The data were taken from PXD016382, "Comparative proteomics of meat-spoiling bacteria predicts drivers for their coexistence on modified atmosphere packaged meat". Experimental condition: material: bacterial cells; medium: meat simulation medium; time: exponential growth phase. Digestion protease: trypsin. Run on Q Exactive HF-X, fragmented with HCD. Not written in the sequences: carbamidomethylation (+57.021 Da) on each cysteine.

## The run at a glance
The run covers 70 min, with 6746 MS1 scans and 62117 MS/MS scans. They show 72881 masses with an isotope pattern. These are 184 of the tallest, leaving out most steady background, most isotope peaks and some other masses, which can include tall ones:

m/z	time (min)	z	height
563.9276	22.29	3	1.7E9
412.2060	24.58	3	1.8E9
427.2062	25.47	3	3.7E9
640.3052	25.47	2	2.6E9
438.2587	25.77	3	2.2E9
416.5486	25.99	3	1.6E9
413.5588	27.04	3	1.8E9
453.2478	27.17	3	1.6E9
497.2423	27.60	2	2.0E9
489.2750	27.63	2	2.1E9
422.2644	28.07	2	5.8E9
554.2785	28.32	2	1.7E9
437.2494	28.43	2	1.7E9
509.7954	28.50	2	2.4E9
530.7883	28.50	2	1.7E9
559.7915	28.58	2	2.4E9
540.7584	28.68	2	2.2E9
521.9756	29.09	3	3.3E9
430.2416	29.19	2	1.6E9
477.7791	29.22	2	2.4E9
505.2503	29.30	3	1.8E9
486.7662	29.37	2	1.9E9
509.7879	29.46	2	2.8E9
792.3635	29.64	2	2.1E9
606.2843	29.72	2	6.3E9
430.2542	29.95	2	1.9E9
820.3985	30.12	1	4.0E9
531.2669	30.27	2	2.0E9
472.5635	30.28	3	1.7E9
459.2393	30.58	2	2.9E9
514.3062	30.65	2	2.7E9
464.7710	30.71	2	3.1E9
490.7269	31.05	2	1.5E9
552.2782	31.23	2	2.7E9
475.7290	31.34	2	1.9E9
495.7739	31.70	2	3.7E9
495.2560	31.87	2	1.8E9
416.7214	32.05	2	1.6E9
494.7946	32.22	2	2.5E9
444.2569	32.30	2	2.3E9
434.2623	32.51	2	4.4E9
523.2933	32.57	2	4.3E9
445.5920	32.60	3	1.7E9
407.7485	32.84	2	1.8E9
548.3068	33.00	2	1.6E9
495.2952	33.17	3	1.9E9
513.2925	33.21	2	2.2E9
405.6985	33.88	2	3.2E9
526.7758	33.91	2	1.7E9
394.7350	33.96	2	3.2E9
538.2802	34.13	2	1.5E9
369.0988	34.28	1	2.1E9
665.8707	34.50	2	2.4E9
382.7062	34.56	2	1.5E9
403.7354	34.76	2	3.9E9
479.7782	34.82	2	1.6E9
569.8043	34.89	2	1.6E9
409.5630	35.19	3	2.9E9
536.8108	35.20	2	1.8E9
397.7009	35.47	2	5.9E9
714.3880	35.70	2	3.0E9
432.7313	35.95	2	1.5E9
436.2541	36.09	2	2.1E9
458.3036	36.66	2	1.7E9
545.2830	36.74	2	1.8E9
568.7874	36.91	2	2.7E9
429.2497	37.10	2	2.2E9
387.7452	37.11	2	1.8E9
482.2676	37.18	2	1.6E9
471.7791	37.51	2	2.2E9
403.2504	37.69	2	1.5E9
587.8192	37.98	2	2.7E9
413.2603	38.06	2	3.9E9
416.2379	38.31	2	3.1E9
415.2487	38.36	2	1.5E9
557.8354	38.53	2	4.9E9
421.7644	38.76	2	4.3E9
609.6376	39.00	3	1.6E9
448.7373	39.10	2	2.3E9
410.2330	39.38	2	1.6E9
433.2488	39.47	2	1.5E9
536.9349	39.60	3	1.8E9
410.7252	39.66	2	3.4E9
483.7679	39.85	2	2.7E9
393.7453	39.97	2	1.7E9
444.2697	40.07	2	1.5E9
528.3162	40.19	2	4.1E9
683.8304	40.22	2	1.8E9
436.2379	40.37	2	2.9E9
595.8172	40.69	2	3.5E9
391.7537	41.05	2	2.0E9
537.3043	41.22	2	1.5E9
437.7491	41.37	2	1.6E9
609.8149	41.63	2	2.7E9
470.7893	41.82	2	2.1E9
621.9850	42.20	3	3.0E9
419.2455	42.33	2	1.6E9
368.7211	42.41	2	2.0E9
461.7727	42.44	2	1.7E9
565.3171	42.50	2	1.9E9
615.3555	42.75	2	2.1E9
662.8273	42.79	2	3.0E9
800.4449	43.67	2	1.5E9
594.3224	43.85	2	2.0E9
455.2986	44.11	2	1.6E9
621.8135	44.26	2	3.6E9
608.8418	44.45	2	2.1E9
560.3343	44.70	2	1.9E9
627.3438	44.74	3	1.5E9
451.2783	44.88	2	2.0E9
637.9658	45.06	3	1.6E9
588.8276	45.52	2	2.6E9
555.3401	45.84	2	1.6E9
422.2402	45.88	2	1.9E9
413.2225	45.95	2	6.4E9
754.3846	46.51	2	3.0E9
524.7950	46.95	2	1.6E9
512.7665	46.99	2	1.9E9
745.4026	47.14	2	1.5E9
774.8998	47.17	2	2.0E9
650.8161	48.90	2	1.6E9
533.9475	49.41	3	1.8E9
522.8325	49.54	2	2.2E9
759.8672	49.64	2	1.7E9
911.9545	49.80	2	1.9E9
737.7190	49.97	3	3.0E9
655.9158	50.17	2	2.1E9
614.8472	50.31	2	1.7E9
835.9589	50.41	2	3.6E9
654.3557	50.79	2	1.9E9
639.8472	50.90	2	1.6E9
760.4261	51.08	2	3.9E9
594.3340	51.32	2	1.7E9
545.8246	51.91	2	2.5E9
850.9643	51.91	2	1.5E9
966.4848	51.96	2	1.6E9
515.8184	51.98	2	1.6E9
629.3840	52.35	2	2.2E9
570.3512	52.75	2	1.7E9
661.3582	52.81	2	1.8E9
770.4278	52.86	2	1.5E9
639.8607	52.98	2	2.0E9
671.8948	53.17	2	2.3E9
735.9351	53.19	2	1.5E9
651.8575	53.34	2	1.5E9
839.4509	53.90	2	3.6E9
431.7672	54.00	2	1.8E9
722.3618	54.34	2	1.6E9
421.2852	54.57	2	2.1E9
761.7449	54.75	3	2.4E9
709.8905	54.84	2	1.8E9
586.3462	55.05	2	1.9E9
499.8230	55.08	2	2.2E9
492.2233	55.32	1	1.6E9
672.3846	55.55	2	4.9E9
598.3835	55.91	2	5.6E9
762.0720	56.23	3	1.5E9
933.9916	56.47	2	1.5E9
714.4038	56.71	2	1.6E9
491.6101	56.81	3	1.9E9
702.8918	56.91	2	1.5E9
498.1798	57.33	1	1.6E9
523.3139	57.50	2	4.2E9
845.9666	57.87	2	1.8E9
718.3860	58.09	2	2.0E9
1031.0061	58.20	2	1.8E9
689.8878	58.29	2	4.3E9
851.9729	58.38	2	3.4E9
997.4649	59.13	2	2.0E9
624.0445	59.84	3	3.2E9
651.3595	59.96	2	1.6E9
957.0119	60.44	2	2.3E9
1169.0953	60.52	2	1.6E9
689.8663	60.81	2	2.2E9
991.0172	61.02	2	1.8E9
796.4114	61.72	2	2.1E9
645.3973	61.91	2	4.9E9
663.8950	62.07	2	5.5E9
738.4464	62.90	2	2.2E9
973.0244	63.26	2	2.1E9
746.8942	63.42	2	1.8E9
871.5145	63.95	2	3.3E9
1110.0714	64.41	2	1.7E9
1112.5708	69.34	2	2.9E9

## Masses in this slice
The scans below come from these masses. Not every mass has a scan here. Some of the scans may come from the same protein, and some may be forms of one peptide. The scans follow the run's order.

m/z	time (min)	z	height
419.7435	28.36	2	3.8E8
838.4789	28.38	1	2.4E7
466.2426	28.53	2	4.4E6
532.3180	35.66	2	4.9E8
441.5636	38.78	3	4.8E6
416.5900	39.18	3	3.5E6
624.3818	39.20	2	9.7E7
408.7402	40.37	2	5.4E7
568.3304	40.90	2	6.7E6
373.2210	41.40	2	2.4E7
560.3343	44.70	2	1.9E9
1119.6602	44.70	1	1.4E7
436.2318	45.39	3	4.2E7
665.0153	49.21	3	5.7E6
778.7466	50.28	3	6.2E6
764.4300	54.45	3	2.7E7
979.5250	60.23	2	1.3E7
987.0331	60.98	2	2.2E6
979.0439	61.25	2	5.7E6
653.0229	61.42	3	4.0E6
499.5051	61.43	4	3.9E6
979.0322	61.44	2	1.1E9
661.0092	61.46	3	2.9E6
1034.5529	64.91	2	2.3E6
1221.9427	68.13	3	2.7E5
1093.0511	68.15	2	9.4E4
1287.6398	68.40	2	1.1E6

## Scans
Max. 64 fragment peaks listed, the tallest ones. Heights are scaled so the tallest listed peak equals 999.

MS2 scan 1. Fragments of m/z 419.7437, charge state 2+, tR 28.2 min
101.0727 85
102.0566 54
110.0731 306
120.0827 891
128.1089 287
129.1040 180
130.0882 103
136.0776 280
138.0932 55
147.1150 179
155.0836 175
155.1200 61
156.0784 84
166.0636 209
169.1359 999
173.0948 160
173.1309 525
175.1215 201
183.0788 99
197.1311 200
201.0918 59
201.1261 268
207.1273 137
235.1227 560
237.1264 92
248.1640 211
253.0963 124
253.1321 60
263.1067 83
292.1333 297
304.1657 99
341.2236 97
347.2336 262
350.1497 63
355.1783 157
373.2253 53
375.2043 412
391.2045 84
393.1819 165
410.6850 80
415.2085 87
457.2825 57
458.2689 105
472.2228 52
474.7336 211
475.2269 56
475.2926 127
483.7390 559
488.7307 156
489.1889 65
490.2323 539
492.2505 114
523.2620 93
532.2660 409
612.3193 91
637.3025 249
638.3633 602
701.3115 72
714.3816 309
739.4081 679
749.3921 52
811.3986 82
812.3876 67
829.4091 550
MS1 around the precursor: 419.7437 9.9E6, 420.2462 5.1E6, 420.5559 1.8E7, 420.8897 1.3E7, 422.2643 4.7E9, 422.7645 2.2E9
Proposed sequence: VTYQVTK
Estimated confidence: almost certain, 98%
Runners-up: none in contention
Fragment ions: imm. Q at 101.0727 | y1-H2O at 129.1040 | y1-NH3 at 130.0882 | imm. Y at 136.0776 | y1 at 147.1150 | a2 at 173.1309 | b2 at 201.1261 | y2 at 248.1640 | y3 at 347.2336 | int(YQV) at 391.2045 | int(TYQ) at 393.1819 | y4-H2O at 457.2825 | y4-NH3 at 458.2689 | b4-NH3 at 475.2269 | y4 at 475.2926 | b4 at 492.2505 | y5 at 638.3633 | y6 at 739.4081

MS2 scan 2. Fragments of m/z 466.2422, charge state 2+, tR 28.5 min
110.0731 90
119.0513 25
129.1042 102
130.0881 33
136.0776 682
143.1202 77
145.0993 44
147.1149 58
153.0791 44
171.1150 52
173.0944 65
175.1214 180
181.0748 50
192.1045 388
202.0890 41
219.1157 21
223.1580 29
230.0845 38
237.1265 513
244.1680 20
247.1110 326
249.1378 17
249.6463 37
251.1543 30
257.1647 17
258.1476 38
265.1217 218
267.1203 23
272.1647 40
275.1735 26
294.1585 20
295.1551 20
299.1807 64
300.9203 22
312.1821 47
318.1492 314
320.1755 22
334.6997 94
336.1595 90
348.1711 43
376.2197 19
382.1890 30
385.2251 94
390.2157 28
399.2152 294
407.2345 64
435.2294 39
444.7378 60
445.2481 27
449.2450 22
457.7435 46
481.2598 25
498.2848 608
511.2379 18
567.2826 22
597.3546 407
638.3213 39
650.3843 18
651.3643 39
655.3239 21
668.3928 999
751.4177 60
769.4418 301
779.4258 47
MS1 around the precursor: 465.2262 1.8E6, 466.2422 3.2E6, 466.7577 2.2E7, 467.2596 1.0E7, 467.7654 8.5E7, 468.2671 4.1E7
Proposed sequence: (carb)-HLAYEQK
Estimated confidence: about even, 40%
Runners-up: anything else (about even, 60%)
Fragment ions: imm. H at 110.0731 | y1-H2O at 129.1042 | y1-NH3 at 130.0881 | imm. Y at 136.0776 | y1 at 147.1149 | a1 at 153.0791 | b1 at 181.0748 | y2-H2O at 257.1647 | y2-NH3 at 258.1476 | y2 at 275.1735 | b2 at 294.1585 | y4 at 567.2826 | y5 at 638.3213

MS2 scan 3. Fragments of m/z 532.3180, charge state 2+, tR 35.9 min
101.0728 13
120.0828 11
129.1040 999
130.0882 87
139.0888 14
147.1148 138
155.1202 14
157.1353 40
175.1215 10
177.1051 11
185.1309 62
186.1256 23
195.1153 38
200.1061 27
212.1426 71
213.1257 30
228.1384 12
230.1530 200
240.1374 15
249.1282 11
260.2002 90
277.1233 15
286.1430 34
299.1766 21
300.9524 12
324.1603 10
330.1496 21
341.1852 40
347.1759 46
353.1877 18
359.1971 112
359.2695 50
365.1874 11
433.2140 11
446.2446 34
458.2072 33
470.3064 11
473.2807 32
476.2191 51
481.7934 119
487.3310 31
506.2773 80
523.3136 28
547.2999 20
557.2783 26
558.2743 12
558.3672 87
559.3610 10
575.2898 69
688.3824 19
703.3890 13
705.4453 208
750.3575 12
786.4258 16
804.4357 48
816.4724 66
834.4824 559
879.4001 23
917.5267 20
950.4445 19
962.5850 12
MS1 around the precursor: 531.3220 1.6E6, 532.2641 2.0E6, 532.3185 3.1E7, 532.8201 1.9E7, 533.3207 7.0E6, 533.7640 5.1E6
Proposed sequence: TKEFAQVLK
Estimated confidence: almost certain, 99%
Runners-up: none in contention
Fragment ions: imm. Q at 101.0728 | imm. F at 120.0828 | y1-H2O at 129.1040 | y1-NH3 at 130.0882 | y1 at 147.1148 | int(AQ) at 200.1061 | b2-H2O at 212.1426 | b2-NH3 at 213.1257 | int(QV) at 228.1384 | b2 at 230.1530 | int(EF-CO) at 249.1282 | y2 at 260.2002 | int(EF) at 277.1233 | int(AQV) at 299.1766 | b3-H2O at 341.1852 | int(FAQ) at 347.1759 | b6 2+ at 353.1877 | b3 at 359.1971 | y3 at 359.2695 | int(FAQV) at 446.2446 | y4-NH3 at 470.3064 | y8-NH3 2+ at 473.2807 | int(EFAQ) at 476.2191 | y8 2+ at 481.7934 | y4 at 487.3310 | parent-H2O 2+ at 523.3136 | y5 at 558.3672 | y6 at 705.4453 | b7-H2O at 786.4258 | b7 at 804.4357 | y7-H2O at 816.4724 | y7 at 834.4824 | b8 at 917.5267 | y8 at 962.5850

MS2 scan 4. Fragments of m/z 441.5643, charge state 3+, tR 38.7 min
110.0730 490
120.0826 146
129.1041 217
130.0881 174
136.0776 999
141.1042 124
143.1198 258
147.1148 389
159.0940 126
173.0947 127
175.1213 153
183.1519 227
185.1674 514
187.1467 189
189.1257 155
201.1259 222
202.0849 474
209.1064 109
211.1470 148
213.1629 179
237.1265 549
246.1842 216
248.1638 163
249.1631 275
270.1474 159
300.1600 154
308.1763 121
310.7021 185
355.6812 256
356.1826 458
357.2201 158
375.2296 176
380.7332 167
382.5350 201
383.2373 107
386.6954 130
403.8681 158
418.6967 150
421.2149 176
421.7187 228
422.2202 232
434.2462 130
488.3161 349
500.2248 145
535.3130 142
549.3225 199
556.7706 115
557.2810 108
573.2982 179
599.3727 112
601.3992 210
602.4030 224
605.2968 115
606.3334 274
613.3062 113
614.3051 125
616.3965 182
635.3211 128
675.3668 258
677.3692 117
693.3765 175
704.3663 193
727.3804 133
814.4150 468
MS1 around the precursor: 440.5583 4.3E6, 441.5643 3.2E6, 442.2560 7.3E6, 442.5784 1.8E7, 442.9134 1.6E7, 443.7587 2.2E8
Proposed sequence: LPLYHM(ox)DVYR
Estimated confidence: almost certain, 99%
Runners-up: none in contention
Fragment ions: imm. H at 110.0730 | imm. Y at 136.0776 | y1 at 175.1213 | a2 at 183.1519 | b2 at 211.1470 | y6-CH4SO 2+ at 386.6954 | y9 3+ at 403.8681 | y6 2+ at 418.6967 | y7 2+ at 500.2248 | y8 2+ at 556.7706 | y9-CH4SO 2+ at 573.2982 | y9 2+ at 605.2968 | y5-CH4SO at 635.3211
Likely also present: LLHGQVATAWTK (3+), giving y1 at 147.1148 | y2 at 248.1638 | y3 at 434.2462 | b5 at 549.3225 | y5 at 606.3334 | y6 at 677.3692

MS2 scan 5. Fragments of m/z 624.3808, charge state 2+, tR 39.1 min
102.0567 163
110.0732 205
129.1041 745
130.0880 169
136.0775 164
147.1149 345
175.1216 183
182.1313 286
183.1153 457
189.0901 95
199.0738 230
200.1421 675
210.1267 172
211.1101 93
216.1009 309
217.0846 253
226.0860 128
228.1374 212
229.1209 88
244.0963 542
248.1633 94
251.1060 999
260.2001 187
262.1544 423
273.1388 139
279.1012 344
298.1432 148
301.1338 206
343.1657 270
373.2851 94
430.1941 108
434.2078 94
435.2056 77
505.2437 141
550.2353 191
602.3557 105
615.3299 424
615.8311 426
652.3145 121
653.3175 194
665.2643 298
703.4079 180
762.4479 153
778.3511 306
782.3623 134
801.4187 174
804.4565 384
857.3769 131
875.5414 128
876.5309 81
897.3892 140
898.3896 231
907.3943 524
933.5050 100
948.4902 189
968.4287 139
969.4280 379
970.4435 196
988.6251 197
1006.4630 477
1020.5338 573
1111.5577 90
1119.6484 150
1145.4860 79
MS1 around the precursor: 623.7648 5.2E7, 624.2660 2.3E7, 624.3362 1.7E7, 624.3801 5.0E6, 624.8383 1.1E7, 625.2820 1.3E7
Proposed sequence: KMILTQTALTK
Estimated confidence: highly likely, 90%
Runners-up: none in contention
Fragment ions: y1-NH3 at 130.0880 | y1 at 147.1149 | y2 at 248.1633 | y7 at 762.4479 | y10 at 1119.6484

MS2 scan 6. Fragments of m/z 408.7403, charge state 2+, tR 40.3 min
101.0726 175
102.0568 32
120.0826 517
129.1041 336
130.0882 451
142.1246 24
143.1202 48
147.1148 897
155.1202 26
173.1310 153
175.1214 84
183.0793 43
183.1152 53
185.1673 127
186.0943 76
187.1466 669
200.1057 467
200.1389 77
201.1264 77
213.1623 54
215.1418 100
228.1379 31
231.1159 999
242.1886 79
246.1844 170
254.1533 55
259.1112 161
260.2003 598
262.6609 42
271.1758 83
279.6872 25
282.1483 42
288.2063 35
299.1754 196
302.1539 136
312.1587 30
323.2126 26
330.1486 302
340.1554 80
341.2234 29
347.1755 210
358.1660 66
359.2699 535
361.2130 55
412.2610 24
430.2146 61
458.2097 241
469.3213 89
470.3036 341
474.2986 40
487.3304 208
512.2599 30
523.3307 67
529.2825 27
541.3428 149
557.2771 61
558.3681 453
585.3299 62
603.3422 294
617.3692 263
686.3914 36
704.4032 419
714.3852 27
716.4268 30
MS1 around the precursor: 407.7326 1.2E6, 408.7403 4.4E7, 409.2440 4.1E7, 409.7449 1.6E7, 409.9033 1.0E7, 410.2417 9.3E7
Against scan 3, the neutral mass is about 247.16 Da lighter. Recurring here: that scan's y1, y2, y3, y4 and y5. Moved by the same mass: scan 3's b7 to 557.2771 (b5 here).
Proposed sequence: (pyro)-EFAQVLK
Estimated confidence: more likely than not, 75%
Runners-up: anything else (less likely, 25%)
Fragment ions: imm. Q at 101.0726 | imm. E at 102.0568 | imm. F at 120.0826 | y1-H2O at 129.1041 | y1-NH3 at 130.0882 | y1 at 147.1148 | int(VL-CO) at 185.1673 | int(AQ) at 200.1057 | int(VL) at 213.1623 | int(QV) at 228.1379 | a2 at 231.1159 | y2-H2O at 242.1886 | b2 at 259.1112 | y2 at 260.2003 | y5-NH3 2+ at 271.1758 | y5 2+ at 279.6872 | int(AQV) at 299.1754 | a3 at 302.1539 | b3 at 330.1486 | int(QVL) at 341.2234 | int(FAQ) at 347.1755 | y3 at 359.2699 | int(AQVL) at 412.2610 | a4 at 430.2146 | b4 at 458.2097 | y4-H2O at 469.3213 | y4-NH3 at 470.3036 | y4 at 487.3304 | a5 at 529.2825 | y5-NH3 at 541.3428 | b5 at 557.2771 | y5 at 558.3681

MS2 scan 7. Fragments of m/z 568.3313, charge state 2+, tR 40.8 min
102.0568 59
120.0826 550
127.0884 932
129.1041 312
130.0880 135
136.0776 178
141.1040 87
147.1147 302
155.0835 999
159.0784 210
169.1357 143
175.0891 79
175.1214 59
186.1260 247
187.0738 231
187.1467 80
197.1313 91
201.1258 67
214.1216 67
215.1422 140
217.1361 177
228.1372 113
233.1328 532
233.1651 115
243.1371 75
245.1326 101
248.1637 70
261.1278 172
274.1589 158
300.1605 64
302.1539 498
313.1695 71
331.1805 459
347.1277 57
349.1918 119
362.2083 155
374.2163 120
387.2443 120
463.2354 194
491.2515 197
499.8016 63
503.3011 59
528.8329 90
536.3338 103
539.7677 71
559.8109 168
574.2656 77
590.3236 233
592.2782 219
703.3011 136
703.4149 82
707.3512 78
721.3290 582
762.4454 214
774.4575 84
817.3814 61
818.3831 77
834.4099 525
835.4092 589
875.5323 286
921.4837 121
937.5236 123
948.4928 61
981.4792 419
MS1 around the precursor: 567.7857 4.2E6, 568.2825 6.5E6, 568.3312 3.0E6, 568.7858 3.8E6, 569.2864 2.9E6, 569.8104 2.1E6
Against scan 5, the neutral mass is about 112.10 Da lighter. The peaks in common include that scan's y1, y2 and y7.
Proposed sequence: M(ox)ILTQTALTK
Estimated confidence: highly likely, 90%
Runners-up: none in contention
Fragment ions: y1-H2O at 129.1041 | y1-NH3 at 130.0880 | y1 at 147.1147 | b2-CH4SO at 197.1313 | a2 at 233.1328 | y2 at 248.1637 | b2 at 261.1278 | b3 at 374.2163 | parent-CH4SO 2+ at 536.3338 | y7 at 762.4454 | y8 at 875.5323
Likely also present: DAINMVESGAK (2+), giving b2 at 187.0738 | b3 at 300.1605 | y4 at 362.2083 | y5 at 491.2515 | y6 at 590.3236 | y8 at 835.4092 | y9 at 948.4928

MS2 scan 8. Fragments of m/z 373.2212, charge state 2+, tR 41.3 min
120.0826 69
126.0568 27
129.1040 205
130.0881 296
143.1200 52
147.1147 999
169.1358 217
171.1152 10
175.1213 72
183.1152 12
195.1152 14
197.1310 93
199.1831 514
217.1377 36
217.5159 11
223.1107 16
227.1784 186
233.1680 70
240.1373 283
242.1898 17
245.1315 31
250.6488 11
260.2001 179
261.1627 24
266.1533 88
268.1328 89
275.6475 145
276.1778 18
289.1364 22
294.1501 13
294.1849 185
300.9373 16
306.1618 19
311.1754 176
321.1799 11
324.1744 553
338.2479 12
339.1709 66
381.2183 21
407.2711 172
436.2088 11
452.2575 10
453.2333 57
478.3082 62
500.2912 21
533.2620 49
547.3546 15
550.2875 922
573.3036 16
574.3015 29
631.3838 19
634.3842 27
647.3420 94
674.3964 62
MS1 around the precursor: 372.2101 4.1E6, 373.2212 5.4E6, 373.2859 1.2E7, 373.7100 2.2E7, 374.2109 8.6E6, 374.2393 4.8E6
Proposed sequence: AN(-nh3)VALFK
Estimated confidence: more likely than not, 70%
Runners-up: anything else (less likely, 30%)
Fragment ions: imm. F at 120.0826 | y1-H2O at 129.1040 | y1-NH3 at 130.0881 | y1 at 147.1147 | a3 at 240.1373 | b3 at 268.1328 | y2 at 294.1849 | a4 at 311.1754 | b4 at 339.1709 | int(N(-nh3)VAL) at 381.2183 | y3 at 407.2711 | b5 at 452.2575 | y4 at 478.3082 | y6 at 674.3964

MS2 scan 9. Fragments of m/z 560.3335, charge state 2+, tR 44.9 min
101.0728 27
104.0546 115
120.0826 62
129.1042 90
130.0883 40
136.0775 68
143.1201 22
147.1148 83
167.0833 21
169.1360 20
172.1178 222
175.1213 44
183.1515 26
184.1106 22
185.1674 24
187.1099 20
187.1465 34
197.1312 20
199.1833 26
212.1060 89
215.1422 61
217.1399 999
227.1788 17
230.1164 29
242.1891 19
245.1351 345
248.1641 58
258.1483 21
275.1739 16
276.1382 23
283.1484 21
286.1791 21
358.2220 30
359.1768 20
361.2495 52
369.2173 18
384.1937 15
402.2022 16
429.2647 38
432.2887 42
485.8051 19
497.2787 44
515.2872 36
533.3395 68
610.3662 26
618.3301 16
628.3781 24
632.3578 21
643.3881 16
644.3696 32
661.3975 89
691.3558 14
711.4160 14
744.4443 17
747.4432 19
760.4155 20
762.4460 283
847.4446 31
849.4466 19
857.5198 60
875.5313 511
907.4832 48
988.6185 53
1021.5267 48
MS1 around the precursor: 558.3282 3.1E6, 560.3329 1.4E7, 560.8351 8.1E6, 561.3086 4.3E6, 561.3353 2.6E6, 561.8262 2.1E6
Relative to scan 7, the neutral mass is about 16.00 Da lighter. Recurring here: that scan's y1, y2, y7 and y8. Moved by the same mass: scan 7's b2 to 245.1351, b3 to 358.2220.
Proposed sequence: MILTQTALTK
Estimated confidence: almost certain, 99%
Runners-up: none in contention
Fragment ions: imm. Q at 101.0728 | imm. M at 104.0546 | y1-H2O at 129.1042 | y1-NH3 at 130.0883 | y1 at 147.1148 | int(LT-CO) at 187.1465 | int(LT-H2O) at 197.1312 | int(IL-CO) at 199.1833 | int(TQ-H2O) at 212.1060 | int(LT) at 215.1422 | a2 at 217.1399 | int(IL) at 227.1788 | int(TQ) at 230.1164 | b2 at 245.1351 | y2 at 248.1641 | int(TAL) at 286.1791 | b3 at 358.2220 | y3 at 361.2495 | int(TQTA) at 402.2022 | y8-H2O 2+ at 429.2647 | y4 at 432.2887 | y9-H2O 2+ at 485.8051 | y5 at 533.3395 | y6-H2O at 643.3881 | y6-NH3 at 644.3696 | y6 at 661.3975 | y7 at 762.4460 | y8-H2O at 857.5198 | y8 at 875.5313 | y9 at 988.6185

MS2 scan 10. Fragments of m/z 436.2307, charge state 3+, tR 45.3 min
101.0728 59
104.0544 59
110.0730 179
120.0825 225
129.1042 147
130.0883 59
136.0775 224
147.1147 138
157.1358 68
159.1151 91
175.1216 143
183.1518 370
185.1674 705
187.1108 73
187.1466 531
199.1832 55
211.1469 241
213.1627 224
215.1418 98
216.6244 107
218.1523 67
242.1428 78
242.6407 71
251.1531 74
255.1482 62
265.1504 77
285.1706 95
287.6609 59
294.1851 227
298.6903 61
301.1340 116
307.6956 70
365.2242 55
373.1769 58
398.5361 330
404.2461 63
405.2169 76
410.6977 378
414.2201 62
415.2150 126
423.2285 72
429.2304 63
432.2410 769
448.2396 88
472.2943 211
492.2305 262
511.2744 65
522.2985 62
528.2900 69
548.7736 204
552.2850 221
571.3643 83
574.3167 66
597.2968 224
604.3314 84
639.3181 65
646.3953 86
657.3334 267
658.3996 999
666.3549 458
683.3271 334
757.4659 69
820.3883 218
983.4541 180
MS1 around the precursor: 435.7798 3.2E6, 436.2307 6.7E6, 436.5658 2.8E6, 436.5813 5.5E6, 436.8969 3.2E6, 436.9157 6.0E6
Compared with scan 4, the neutral mass is about 16.00 Da lighter. Shared peaks include that scan's b2 and y1. Shifted by that mass, divided by the ion's charge: scan 4's y6 2+ to 410.6977, y7 2+ to 492.2305, y8 2+ to 548.7736, y9 2+ to 597.2968, y9 3+ to 398.5361.
Proposed sequence: LPLYHMDVYR
Estimated confidence: almost certain, 99%
Runners-up: none in contention
Fragment ions: imm. M at 104.0544 | imm. H at 110.0730 | imm. Y at 136.0775 | y1 at 175.1216 | a2 at 183.1518 | b2 at 211.1469 | y9 3+ at 398.5361 | y6 2+ at 410.6977 | int(LYH) at 414.2201 | y7 2+ at 492.2305 | int(PLYH) at 511.2744 | y8 2+ at 548.7736 | y4 at 552.2850 | y9 2+ at 597.2968 | y5 at 683.3271 | y6 at 820.3883 | y7 at 983.4541
Likely also present: QRFPIGSVEFK (3+), giving y1 at 147.1147 | b2 at 285.1706 | y2 at 294.1851 | y3 at 423.2285 | b3 at 432.2410 | y4 at 522.2985 | y6 at 666.3549

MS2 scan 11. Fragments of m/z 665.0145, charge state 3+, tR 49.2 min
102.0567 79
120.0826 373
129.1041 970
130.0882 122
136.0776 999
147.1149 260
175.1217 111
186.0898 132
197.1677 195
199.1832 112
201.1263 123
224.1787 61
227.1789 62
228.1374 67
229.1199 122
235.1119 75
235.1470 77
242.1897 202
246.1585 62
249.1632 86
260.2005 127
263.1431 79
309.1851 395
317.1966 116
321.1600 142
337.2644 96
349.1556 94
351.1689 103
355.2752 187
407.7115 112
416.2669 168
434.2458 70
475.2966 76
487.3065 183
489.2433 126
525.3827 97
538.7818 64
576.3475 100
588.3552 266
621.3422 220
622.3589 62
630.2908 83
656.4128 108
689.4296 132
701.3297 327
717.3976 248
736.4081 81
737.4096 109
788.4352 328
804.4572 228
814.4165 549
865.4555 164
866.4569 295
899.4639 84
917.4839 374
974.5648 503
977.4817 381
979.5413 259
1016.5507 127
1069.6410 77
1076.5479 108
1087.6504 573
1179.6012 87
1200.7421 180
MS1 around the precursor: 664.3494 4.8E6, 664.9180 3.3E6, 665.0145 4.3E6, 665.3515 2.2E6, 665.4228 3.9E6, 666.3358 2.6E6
Proposed sequence: REDTQALYVEAETAVAAR
Estimated confidence: almost certain, 99%
Runners-up: none in contention
Fragment ions: imm. E at 102.0567 | imm. Y at 136.0776 | y1 at 175.1217 | y2 at 246.1585 | y3 at 317.1966 | b6 2+ at 351.1689 | b7 2+ at 407.7115 | y4 at 416.2669 | y5 at 487.3065 | b8 2+ at 489.2433 | b9 2+ at 538.7818 | y6 at 588.3552 | b5 at 630.2908 | b6 at 701.3297 | y7 at 717.3976 | y8 at 788.4352 | b7 at 814.4165 | y9-H2O at 899.4639 | y9 at 917.4839 | b8 at 977.4817 | y10 at 1016.5507 | b9 at 1076.5479 | y11 at 1179.6012
Likely also present: KLIGIDLGGTTIK (2+), giving y1 at 147.1149 | b2 at 242.1897 | y2 at 260.2005 | b3 at 355.2752 | b5 at 525.3827 | y7 at 689.4296 | y8 at 804.4572 | y10 at 974.5648 | b11 at 1069.6410 | y11 at 1087.6504 | y12 at 1200.7421

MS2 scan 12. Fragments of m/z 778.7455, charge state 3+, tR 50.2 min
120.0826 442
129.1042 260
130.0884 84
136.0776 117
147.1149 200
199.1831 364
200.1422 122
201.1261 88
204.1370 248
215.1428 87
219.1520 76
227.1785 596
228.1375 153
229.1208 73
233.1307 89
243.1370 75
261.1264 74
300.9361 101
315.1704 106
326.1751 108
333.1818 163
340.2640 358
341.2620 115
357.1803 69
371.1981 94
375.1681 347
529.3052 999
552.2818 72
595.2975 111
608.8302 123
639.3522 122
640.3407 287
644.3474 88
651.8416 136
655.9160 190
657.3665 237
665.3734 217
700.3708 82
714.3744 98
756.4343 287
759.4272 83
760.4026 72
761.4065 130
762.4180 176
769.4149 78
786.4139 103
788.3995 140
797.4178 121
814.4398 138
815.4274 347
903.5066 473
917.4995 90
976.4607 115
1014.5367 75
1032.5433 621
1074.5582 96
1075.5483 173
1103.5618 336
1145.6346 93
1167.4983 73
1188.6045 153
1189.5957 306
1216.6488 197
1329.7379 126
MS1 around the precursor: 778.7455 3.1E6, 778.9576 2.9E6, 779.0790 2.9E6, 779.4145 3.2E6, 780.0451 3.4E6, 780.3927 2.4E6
Proposed sequence: KLVEEN(deam)TPYNIEFVQPVEGK
Estimated confidence: highly likely, 95%
Runners-up: none in contention
Fragment ions: imm. F at 120.0826 | y1-H2O at 129.1042 | y1-NH3 at 130.0884 | imm. Y at 136.0776 | y1 at 147.1149 | int(NI-CO) at 200.1422 | int(VE-CO) at 201.1261 | y2 at 204.1370 | int(IE-CO) at 215.1428 | int(NI) at 228.1375 | int(VE) at 229.1208 | int(PY-CO) at 233.1307 | int(IE) at 243.1370 | int(PY) at 261.1264 | y3-H2O at 315.1704 | int(PVE) at 326.1751 | y3 at 333.1818 | b3 at 341.2620 | int(NIE) at 357.1803 | int(PYN) at 375.1681 | y5 at 529.3052 | b10 2+ at 595.2975 | y6-H2O at 639.3522 | y6-NH3 at 640.3407 | b11 2+ at 651.8416 | y6 at 657.3665 | b6 at 714.3744 | y7 at 756.4343 | y13 2+ at 760.4026 | b7-H2O at 797.4178 | b7 at 815.4274 | y8 at 903.5066 | y9-H2O at 1014.5367 | y9 at 1032.5433 | b9 at 1075.5483 | y19 2+ at 1103.5618 | y10 at 1145.6346 | b10 at 1189.5957

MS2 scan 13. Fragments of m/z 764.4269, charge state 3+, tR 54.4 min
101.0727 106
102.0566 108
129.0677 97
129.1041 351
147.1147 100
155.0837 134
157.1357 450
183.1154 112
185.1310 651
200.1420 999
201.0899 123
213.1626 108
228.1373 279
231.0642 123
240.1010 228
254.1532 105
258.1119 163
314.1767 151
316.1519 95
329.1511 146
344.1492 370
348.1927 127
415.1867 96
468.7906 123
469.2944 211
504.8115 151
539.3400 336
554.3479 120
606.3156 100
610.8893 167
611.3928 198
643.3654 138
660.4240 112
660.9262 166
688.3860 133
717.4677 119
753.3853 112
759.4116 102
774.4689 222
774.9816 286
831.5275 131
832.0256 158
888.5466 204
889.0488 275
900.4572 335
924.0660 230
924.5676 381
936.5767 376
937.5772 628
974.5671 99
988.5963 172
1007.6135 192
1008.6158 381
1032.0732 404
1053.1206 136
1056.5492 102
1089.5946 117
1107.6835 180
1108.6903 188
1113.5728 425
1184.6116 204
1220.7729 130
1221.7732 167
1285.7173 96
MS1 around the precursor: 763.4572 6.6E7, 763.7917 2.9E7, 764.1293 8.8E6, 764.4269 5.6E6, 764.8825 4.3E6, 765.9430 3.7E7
Proposed sequence: NIPGVTVVAHDNVTVLDVVSNK via the M+1 peak
Estimated confidence: about even, 45%
Runners-up: anything else (about even, 55%)
Fragment ions: y1-H2O at 129.1041 | y1 at 147.1147 | a2 at 200.1420 | b2 at 228.1373 | y3 at 348.1927 | y20 3+ at 688.3860 | y9 at 974.5671 | y20 2+ at 1032.0732

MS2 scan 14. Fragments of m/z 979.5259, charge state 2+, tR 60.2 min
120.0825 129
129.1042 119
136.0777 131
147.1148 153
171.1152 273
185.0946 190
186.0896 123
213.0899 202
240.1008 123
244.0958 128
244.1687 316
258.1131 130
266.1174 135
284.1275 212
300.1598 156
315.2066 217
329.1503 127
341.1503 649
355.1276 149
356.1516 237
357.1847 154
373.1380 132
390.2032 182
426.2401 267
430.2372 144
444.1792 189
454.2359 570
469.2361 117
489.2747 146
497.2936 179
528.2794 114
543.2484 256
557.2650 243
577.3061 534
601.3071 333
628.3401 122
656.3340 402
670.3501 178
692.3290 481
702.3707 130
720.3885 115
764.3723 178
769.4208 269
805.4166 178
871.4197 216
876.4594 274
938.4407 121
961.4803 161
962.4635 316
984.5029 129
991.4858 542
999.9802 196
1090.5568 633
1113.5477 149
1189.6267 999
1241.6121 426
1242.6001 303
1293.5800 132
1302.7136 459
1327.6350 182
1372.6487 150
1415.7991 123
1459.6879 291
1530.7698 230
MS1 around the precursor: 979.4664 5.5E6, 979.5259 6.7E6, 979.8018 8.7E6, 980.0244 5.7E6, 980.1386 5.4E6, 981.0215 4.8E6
Proposed sequence: VAEQDLIVVDALN(deam)FDAPK
Estimated confidence: almost certain, 99%
Runners-up: none in contention
Fragment ions: imm. F at 120.0825 | y1-H2O at 129.1042 | y1 at 147.1148 | b2 at 171.1152 | int(EQ-H2O) at 240.1008 | int(QD) at 244.0958 | y2 at 244.1687 | int(EQ) at 258.1131 | int(DAP) at 284.1275 | b3 at 300.1598 | y3 at 315.2066 | int(AEQ) at 329.1503 | int(EQD-H2O) at 355.1276 | int(QDL) at 357.1847 | int(EQD) at 373.1380 | y4 at 430.2372 | int(AEQD) at 444.1792 | b5 at 543.2484 | y5 at 577.3061 | a6 at 628.3401 | b6 at 656.3340 | y6 at 692.3290 | b7 at 769.4208 | y7 at 805.4166 | y8 at 876.4594 | y9 at 991.4858 | y10 at 1090.5568 | y11 at 1189.6267 | y12 at 1302.7136 | y13 at 1415.7991

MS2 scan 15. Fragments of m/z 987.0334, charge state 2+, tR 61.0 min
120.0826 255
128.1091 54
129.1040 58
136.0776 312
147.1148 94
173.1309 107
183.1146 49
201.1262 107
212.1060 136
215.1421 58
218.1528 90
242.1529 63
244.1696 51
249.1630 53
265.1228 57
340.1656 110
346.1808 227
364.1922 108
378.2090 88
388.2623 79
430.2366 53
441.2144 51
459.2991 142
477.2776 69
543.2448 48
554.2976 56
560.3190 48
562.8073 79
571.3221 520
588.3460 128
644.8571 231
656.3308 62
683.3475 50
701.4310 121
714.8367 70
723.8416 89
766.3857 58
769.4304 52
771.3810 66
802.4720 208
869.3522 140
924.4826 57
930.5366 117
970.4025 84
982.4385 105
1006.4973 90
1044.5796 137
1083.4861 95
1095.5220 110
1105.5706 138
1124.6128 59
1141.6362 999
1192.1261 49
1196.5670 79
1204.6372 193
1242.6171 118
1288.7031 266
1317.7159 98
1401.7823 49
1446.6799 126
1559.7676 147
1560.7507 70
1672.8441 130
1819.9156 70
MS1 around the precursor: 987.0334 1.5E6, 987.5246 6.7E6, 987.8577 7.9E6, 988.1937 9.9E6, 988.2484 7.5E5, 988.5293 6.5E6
Proposed sequence: no peptide assigned

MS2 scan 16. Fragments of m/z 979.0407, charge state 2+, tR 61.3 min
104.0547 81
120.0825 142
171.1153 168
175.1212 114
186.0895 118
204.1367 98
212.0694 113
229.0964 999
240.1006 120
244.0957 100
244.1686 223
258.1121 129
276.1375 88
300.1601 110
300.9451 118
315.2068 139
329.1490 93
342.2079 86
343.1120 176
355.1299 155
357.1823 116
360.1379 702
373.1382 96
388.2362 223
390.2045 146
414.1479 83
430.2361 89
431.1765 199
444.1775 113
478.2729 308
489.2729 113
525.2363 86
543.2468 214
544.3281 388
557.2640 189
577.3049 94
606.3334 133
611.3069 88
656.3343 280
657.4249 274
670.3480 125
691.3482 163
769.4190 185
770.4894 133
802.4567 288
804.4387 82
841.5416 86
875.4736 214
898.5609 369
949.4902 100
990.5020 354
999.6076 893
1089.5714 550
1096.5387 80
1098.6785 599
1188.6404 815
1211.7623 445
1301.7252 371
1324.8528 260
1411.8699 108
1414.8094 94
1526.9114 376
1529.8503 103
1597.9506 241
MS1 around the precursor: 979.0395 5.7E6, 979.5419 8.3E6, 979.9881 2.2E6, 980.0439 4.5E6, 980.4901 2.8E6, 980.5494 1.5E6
Compared with scan 14, this peptide measures about 0.97 Da lighter. Recurring here: scan 14's b3, b5, b6, b7, y2, y3, y4 and y5. Moved by the same mass: scan 14's y6 to 691.3482, y7 to 804.4387, y8 to 875.4736, y9 to 990.5020, y10 to 1089.5714.
Proposed sequence: VAEQDLIVVDALNFDAPK
Estimated confidence: highly likely, 90%
Runners-up: none in contention
Fragment ions: imm. F at 120.0825 | b2 at 171.1153 | y2 at 244.1686 | b3 at 300.1601 | y3 at 315.2068 | int(AEQ) at 329.1490 | int(DLI) at 342.2079 | int(EQD-H2O) at 355.1299 | int(QDL) at 357.1823 | int(EQD) at 373.1382 | y4 at 430.2361 | int(AEQD) at 444.1775 | b5-H2O at 525.2363 | b5 at 543.2468 | y5 at 577.3049 | b6 at 656.3343 | y6 at 691.3482 | b7 at 769.4190 | y7 at 804.4387 | y8 at 875.4736 | y9 at 990.5020 | y10 at 1089.5714 | y11 at 1188.6404 | y12 at 1301.7252 | y13 at 1414.8094 | y14 at 1529.8503

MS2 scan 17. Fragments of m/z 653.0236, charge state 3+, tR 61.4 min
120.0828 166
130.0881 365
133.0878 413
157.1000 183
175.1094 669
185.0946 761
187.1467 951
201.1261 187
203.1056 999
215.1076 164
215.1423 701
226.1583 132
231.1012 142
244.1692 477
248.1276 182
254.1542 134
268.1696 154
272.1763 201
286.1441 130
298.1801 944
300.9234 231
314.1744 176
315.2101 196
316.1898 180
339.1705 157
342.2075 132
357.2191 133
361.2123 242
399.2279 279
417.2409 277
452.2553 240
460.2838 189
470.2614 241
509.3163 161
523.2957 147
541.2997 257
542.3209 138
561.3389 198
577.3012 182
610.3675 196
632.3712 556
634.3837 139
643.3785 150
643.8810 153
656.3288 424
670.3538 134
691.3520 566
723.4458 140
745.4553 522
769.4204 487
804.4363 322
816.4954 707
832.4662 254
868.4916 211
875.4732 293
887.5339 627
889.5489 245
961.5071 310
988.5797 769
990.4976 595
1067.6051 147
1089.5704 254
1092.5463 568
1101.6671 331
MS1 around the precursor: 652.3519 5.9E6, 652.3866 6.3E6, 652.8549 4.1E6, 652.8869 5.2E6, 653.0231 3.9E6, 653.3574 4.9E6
The same neutral mass as scan 16, at another charge and at about the same time. The peaks in common include that scan's y2, y3, y5, y6, y7, y8, y9 and y10.
Proposed sequence: VAEQDLIVVDALNFDAPK
Estimated confidence: almost certain, 99%
Runners-up: none in contention
Fragment ions: imm. F at 120.0828 | y1-NH3 at 130.0881 | y2-H2O at 226.1583 | y2 at 244.1692 | int(VDA) at 286.1441 | y3-NH3 at 298.1801 | int(VVD) at 314.1744 | y3 at 315.2101 | int(DLI) at 342.2075 | int(VDAL) at 399.2279 | y5 at 577.3012 | b6 at 656.3288 | y6 at 691.3520 | b7 at 769.4204 | y7 at 804.4363 | b8 at 868.4916 | y8 at 875.4732 | y9 at 990.4976 | y10 at 1089.5704

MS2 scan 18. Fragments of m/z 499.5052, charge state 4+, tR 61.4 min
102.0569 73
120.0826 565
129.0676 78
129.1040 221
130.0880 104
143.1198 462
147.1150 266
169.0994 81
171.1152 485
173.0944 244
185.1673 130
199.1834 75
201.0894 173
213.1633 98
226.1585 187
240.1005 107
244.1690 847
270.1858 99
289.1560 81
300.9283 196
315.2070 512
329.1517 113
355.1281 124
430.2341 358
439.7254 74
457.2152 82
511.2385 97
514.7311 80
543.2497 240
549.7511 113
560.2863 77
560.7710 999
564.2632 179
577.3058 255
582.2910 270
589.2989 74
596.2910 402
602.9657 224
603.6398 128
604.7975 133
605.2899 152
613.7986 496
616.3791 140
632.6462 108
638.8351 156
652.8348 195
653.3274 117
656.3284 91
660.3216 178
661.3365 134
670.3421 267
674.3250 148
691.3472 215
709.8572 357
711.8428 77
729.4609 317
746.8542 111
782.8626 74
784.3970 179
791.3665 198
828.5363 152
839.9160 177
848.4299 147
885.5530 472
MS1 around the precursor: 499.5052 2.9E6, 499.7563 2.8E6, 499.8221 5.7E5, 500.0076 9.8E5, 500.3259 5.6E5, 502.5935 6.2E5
Compared with scan 16, the neutral mass is about 37.92 Da heavier. Shared peaks include that scan's b2, b5, b6, y2, y3, y4, y5 and y6.
Proposed sequence: VAEQDLIVVDALNFDAPK with a calcium ion in place of two protons (+37.947 Da); the site is not settled
Estimated confidence: highly likely, 90%
Runners-up: none in contention
Fragment ions: imm. E at 102.0569 | imm. F at 120.0826 | y1-H2O at 129.1040 | y1-NH3 at 130.0880 | a2 at 143.1198 | y1 at 147.1150 | int(AP) at 169.0994 | b2 at 171.1152 | int(AE-CO) at 173.0944 | int(IV-CO) at 185.1673 | int(AE) at 201.0894 | int(IV) at 213.1633 | y2-H2O at 226.1585 | y2 at 244.1690 | y5 2+ at 289.1560 | y3 at 315.2070 | int(AEQ) at 329.1517 | y4 at 430.2341 | y9 2+ at 514.7311 | b5 at 543.2497 | y10 2+ at 564.2632 | y5 at 577.3058 | y11-H2O 2+ at 604.7975 | y11-NH3 2+ at 605.2899 | y11 2+ at 613.7986 | b6 at 656.3284 | y12-H2O 2+ at 661.3365 | y12 2+ at 670.3421 | y6-NH3 at 674.3250 | y6 at 691.3472 | y14 2+ at 784.3970 | y15-NH3 2+ at 839.9160 | y15 2+ at 848.4299

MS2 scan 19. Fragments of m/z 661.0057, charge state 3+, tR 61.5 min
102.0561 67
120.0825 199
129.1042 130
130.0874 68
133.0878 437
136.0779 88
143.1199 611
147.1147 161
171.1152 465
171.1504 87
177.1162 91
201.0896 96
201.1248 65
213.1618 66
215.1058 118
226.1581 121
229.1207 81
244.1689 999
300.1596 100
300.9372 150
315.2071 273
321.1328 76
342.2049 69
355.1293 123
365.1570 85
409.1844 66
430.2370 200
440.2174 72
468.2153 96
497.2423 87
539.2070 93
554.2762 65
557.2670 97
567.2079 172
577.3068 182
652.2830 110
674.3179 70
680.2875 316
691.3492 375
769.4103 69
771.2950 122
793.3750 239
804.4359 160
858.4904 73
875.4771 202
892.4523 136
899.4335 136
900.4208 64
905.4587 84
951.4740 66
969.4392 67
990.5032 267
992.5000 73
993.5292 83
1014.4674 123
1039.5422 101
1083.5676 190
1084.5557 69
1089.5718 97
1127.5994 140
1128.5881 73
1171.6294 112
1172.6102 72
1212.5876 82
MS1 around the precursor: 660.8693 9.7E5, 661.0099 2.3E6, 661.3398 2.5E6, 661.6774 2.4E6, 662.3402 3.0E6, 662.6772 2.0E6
Proposed sequence: not identified

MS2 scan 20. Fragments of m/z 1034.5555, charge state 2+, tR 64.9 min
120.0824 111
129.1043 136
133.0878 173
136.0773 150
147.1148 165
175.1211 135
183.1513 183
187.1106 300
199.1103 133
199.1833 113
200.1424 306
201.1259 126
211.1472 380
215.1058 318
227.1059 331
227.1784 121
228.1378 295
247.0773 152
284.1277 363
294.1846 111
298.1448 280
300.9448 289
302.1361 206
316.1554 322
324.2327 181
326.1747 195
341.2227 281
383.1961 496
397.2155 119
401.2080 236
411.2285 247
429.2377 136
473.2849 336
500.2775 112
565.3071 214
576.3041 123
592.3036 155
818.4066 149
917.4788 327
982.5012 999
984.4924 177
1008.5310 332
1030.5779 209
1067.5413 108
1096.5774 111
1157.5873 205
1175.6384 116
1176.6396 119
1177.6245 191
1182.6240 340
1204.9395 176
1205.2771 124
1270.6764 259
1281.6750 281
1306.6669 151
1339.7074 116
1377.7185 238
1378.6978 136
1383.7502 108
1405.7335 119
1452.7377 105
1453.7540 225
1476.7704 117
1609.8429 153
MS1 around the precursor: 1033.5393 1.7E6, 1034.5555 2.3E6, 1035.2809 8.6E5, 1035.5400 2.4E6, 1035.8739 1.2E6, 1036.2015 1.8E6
Proposed sequence: DVTIYVAEFIVNQGTAAEK
Estimated confidence: highly likely, 90%
Runners-up: none in contention
Fragment ions: imm. F at 120.0824 | y1-H2O at 129.1043 | imm. Y at 136.0773 | y1 at 147.1148 | a2 at 187.1106 | b2 at 215.1058 | b3-H2O at 298.1448 | b3 at 316.1554 | y4-NH3 at 401.2080 | b4-H2O at 411.2285 | b4 at 429.2377 | y6 at 576.3041 | b5 at 592.3036 | y8 at 818.4066 | y9 at 917.4788 | y10 at 1030.5779 | y11 at 1177.6245 | y12 at 1306.6669 | y13 at 1377.7185 | y14 at 1476.7704

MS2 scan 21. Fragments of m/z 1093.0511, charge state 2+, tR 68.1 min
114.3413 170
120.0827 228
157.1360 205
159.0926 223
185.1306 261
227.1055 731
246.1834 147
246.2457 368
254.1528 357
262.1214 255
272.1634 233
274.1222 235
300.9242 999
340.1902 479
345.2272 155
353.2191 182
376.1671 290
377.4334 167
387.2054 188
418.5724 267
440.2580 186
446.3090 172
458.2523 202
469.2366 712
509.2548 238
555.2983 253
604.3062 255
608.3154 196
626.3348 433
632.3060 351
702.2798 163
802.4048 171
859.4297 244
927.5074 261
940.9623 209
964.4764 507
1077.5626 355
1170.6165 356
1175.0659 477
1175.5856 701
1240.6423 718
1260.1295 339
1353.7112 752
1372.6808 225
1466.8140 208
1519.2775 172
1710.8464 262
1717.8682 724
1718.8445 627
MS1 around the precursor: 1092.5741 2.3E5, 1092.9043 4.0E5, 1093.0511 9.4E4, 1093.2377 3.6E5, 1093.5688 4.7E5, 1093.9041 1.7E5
Proposed sequence: FNNVDEILYIDLFDEGLR
Estimated confidence: highly likely, 90%
Runners-up: none in contention
Fragment ions: imm. F at 120.0827 | b2 at 262.1214 | y3 at 345.2272 | b3 at 376.1671 | b6-NH3 at 702.2798 | y8 at 964.4764 | y9 at 1077.5626 | y10 at 1240.6423 | y11 at 1353.7112 | y12 at 1466.8140 | y14 at 1710.8464

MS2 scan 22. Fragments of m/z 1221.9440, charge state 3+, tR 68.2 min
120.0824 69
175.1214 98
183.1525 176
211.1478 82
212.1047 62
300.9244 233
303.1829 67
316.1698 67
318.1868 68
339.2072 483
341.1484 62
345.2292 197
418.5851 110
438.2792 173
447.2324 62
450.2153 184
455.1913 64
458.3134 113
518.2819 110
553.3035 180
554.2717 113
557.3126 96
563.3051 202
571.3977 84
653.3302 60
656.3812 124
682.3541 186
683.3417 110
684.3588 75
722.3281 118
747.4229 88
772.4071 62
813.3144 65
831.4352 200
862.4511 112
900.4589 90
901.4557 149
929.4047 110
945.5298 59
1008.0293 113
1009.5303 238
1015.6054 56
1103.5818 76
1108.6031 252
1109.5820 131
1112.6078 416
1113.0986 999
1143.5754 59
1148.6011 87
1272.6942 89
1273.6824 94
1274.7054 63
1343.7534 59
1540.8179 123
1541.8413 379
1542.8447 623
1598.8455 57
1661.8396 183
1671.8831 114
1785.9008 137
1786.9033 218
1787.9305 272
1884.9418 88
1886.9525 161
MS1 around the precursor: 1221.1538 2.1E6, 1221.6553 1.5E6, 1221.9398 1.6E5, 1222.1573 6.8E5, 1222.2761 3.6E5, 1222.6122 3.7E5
Proposed sequence: QDGTQNGEVTLNDAIFGIEPNENVVFDAIIM(ox)QR
Estimated confidence: highly likely, 90%
Runners-up: none in contention
Fragment ions: imm. F at 120.0824 | y1 at 175.1214 | y2 at 303.1829 | int(IFG) at 318.1868 | int(EPN) at 341.1484 | int(DAIF) at 447.2324 | y3 at 450.2153 | int(PNEN) at 455.1913 | y4 at 563.3051 | int(PNENVV) at 653.3302 | y6 at 747.4229 | b8-NH3 at 813.3144 | y14 2+ at 831.4352 | y7 at 862.4511 | b9 at 929.4047 | y8-CH4SO at 945.5298 | y8 at 1009.5303 | y9 at 1108.6031 | y14 at 1661.8396 | y16-NH3 at 1886.9525
Likely also present: FAPIQVDEPTAEEAEEILLGLR (2+), giving b3 at 316.1698 | y3 at 345.2292 | y4 at 458.3134 | b5 at 557.3126 | y5 at 571.3977 | b6 at 656.3812 | b8 at 900.4589

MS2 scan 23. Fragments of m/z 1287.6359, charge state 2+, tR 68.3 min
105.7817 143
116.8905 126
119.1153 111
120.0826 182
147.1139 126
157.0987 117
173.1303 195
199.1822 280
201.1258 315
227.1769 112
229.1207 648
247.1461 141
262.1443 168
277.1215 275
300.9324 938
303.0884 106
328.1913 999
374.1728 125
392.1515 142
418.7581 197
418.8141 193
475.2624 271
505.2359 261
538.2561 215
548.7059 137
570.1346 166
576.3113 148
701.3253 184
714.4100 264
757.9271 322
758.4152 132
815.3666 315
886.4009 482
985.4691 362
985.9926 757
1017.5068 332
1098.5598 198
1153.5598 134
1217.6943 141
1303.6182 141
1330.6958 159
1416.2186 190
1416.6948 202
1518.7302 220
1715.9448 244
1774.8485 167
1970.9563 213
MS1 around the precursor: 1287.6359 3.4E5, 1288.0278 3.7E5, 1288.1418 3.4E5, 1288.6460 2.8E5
Proposed sequence: DLVFEPVGAQYEQIVANYFEDK
Estimated confidence: almost certain, 99%
Runners-up: none in contention
Fragment ions: imm. F at 120.0826 | y1 at 147.1139 | int(VG) at 157.0987 | a2 at 201.1258 | b2 at 229.1207 | int(VF) at 247.1461 | y2 at 262.1443 | int(FE) at 277.1215 | b3 at 328.1913 | int(FEP) at 374.1728 | int(FED) at 392.1515 | b4 at 475.2624 | y4 at 538.2561 | y5 at 701.3253 | y6 at 815.3666 | y7 at 886.4009 | y8 at 985.4691 | y17 2+ at 985.9926 | y9 at 1098.5598 | y12 at 1518.7302 | y15 at 1774.8485 | y17 at 1970.9563

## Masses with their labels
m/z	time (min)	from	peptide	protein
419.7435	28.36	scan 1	VTYQVTK	rpoY
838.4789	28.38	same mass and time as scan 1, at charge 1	VTYQVTK	rpoY
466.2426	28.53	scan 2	(carb)-HLAYEQK (only a guess)	rpoY, if the peptide is right
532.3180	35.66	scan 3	TKEFAQVLK	rplD
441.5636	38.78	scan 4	LPLYHM(ox)DVYR	tsaE
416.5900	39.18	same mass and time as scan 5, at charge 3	KMILTQTALTK	rplD
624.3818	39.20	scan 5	KMILTQTALTK	rplD
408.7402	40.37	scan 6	(pyro)-EFAQVLK (uncertain)	rplD, if the peptide is right
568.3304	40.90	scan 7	M(ox)ILTQTALTK	rplD
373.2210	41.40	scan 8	AN(-nh3)VALFK (uncertain)	rplD, if the peptide is right
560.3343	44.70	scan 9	MILTQTALTK	rplD
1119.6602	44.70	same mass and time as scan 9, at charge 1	MILTQTALTK	rplD
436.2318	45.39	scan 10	LPLYHMDVYR	tsaE
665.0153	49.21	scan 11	REDTQALYVEAETAVAAR	rpoY
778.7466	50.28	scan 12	KLVEEN(deam)TPYNIEFVQPVEGK	rpoY
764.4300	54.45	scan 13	NIPGVTVVAHDNVTVLDVVSNK via the M+1 peak (only a guess)	rplD, if the peptide is right
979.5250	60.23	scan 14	VAEQDLIVVDALN(deam)FDAPK	rplD
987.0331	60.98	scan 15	unassigned	-
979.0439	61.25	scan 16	VAEQDLIVVDALNFDAPK	rplD
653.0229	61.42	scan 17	VAEQDLIVVDALNFDAPK	rplD
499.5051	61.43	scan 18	VAEQDLIVVDALNFDAPK and a calcium ion in place of two protons (+37.947 Da), position not fixed by the fragments	rplD
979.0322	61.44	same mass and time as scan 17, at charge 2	VAEQDLIVVDALNFDAPK	rplD
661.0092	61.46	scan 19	unassigned	-
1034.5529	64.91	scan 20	DVTIYVAEFIVNQGTAAEK	Uncharacterized protein (A0A5F0MG72)
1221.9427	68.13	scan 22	QDGTQNGEVTLNDAIFGIEPNENVVFDAIIM(ox)QR	rplD
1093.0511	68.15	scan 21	FNNVDEILYIDLFDEGLR	Uncharacterized protein (A0A5F0MG72)
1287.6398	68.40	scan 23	DLVFEPVGAQYEQIVANYFEDK	tsaE

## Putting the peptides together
- Scans 1, 11 and 12: 3 peptides of DNA-directed RNA polymerase subunit epsilon (rpoY, A0A2R8A0Y5). These scans cover residues 5-11 and 17-54 of its 70 residues. Scan 2 may belong here too.
- Scans 3, 5, 7, 9, 14, 16, 17, 18 and 22: 5 peptides of Large ribosomal subunit protein uL4 (rplD, A0A2R7ZTU5). These scans cover residues 9-41, 118-144 and 191-201 of its 207 residues. Scans 6, 8 and 13 may belong here too.
- Scans 4, 10 and 23: 2 peptides of tRNA threonylcarbamoyladenosine biosynthesis protein TsaE (tsaE, A0AAW8R5Q3). These scans cover residues 72-81 and 134-155 of its 155 residues.
- Scans 20 and 21: 2 peptides of Uncharacterized protein (CKN69_03105, A0A5F0MG72). These scans cover residues 9-27 and 52-69 of its 71 residues.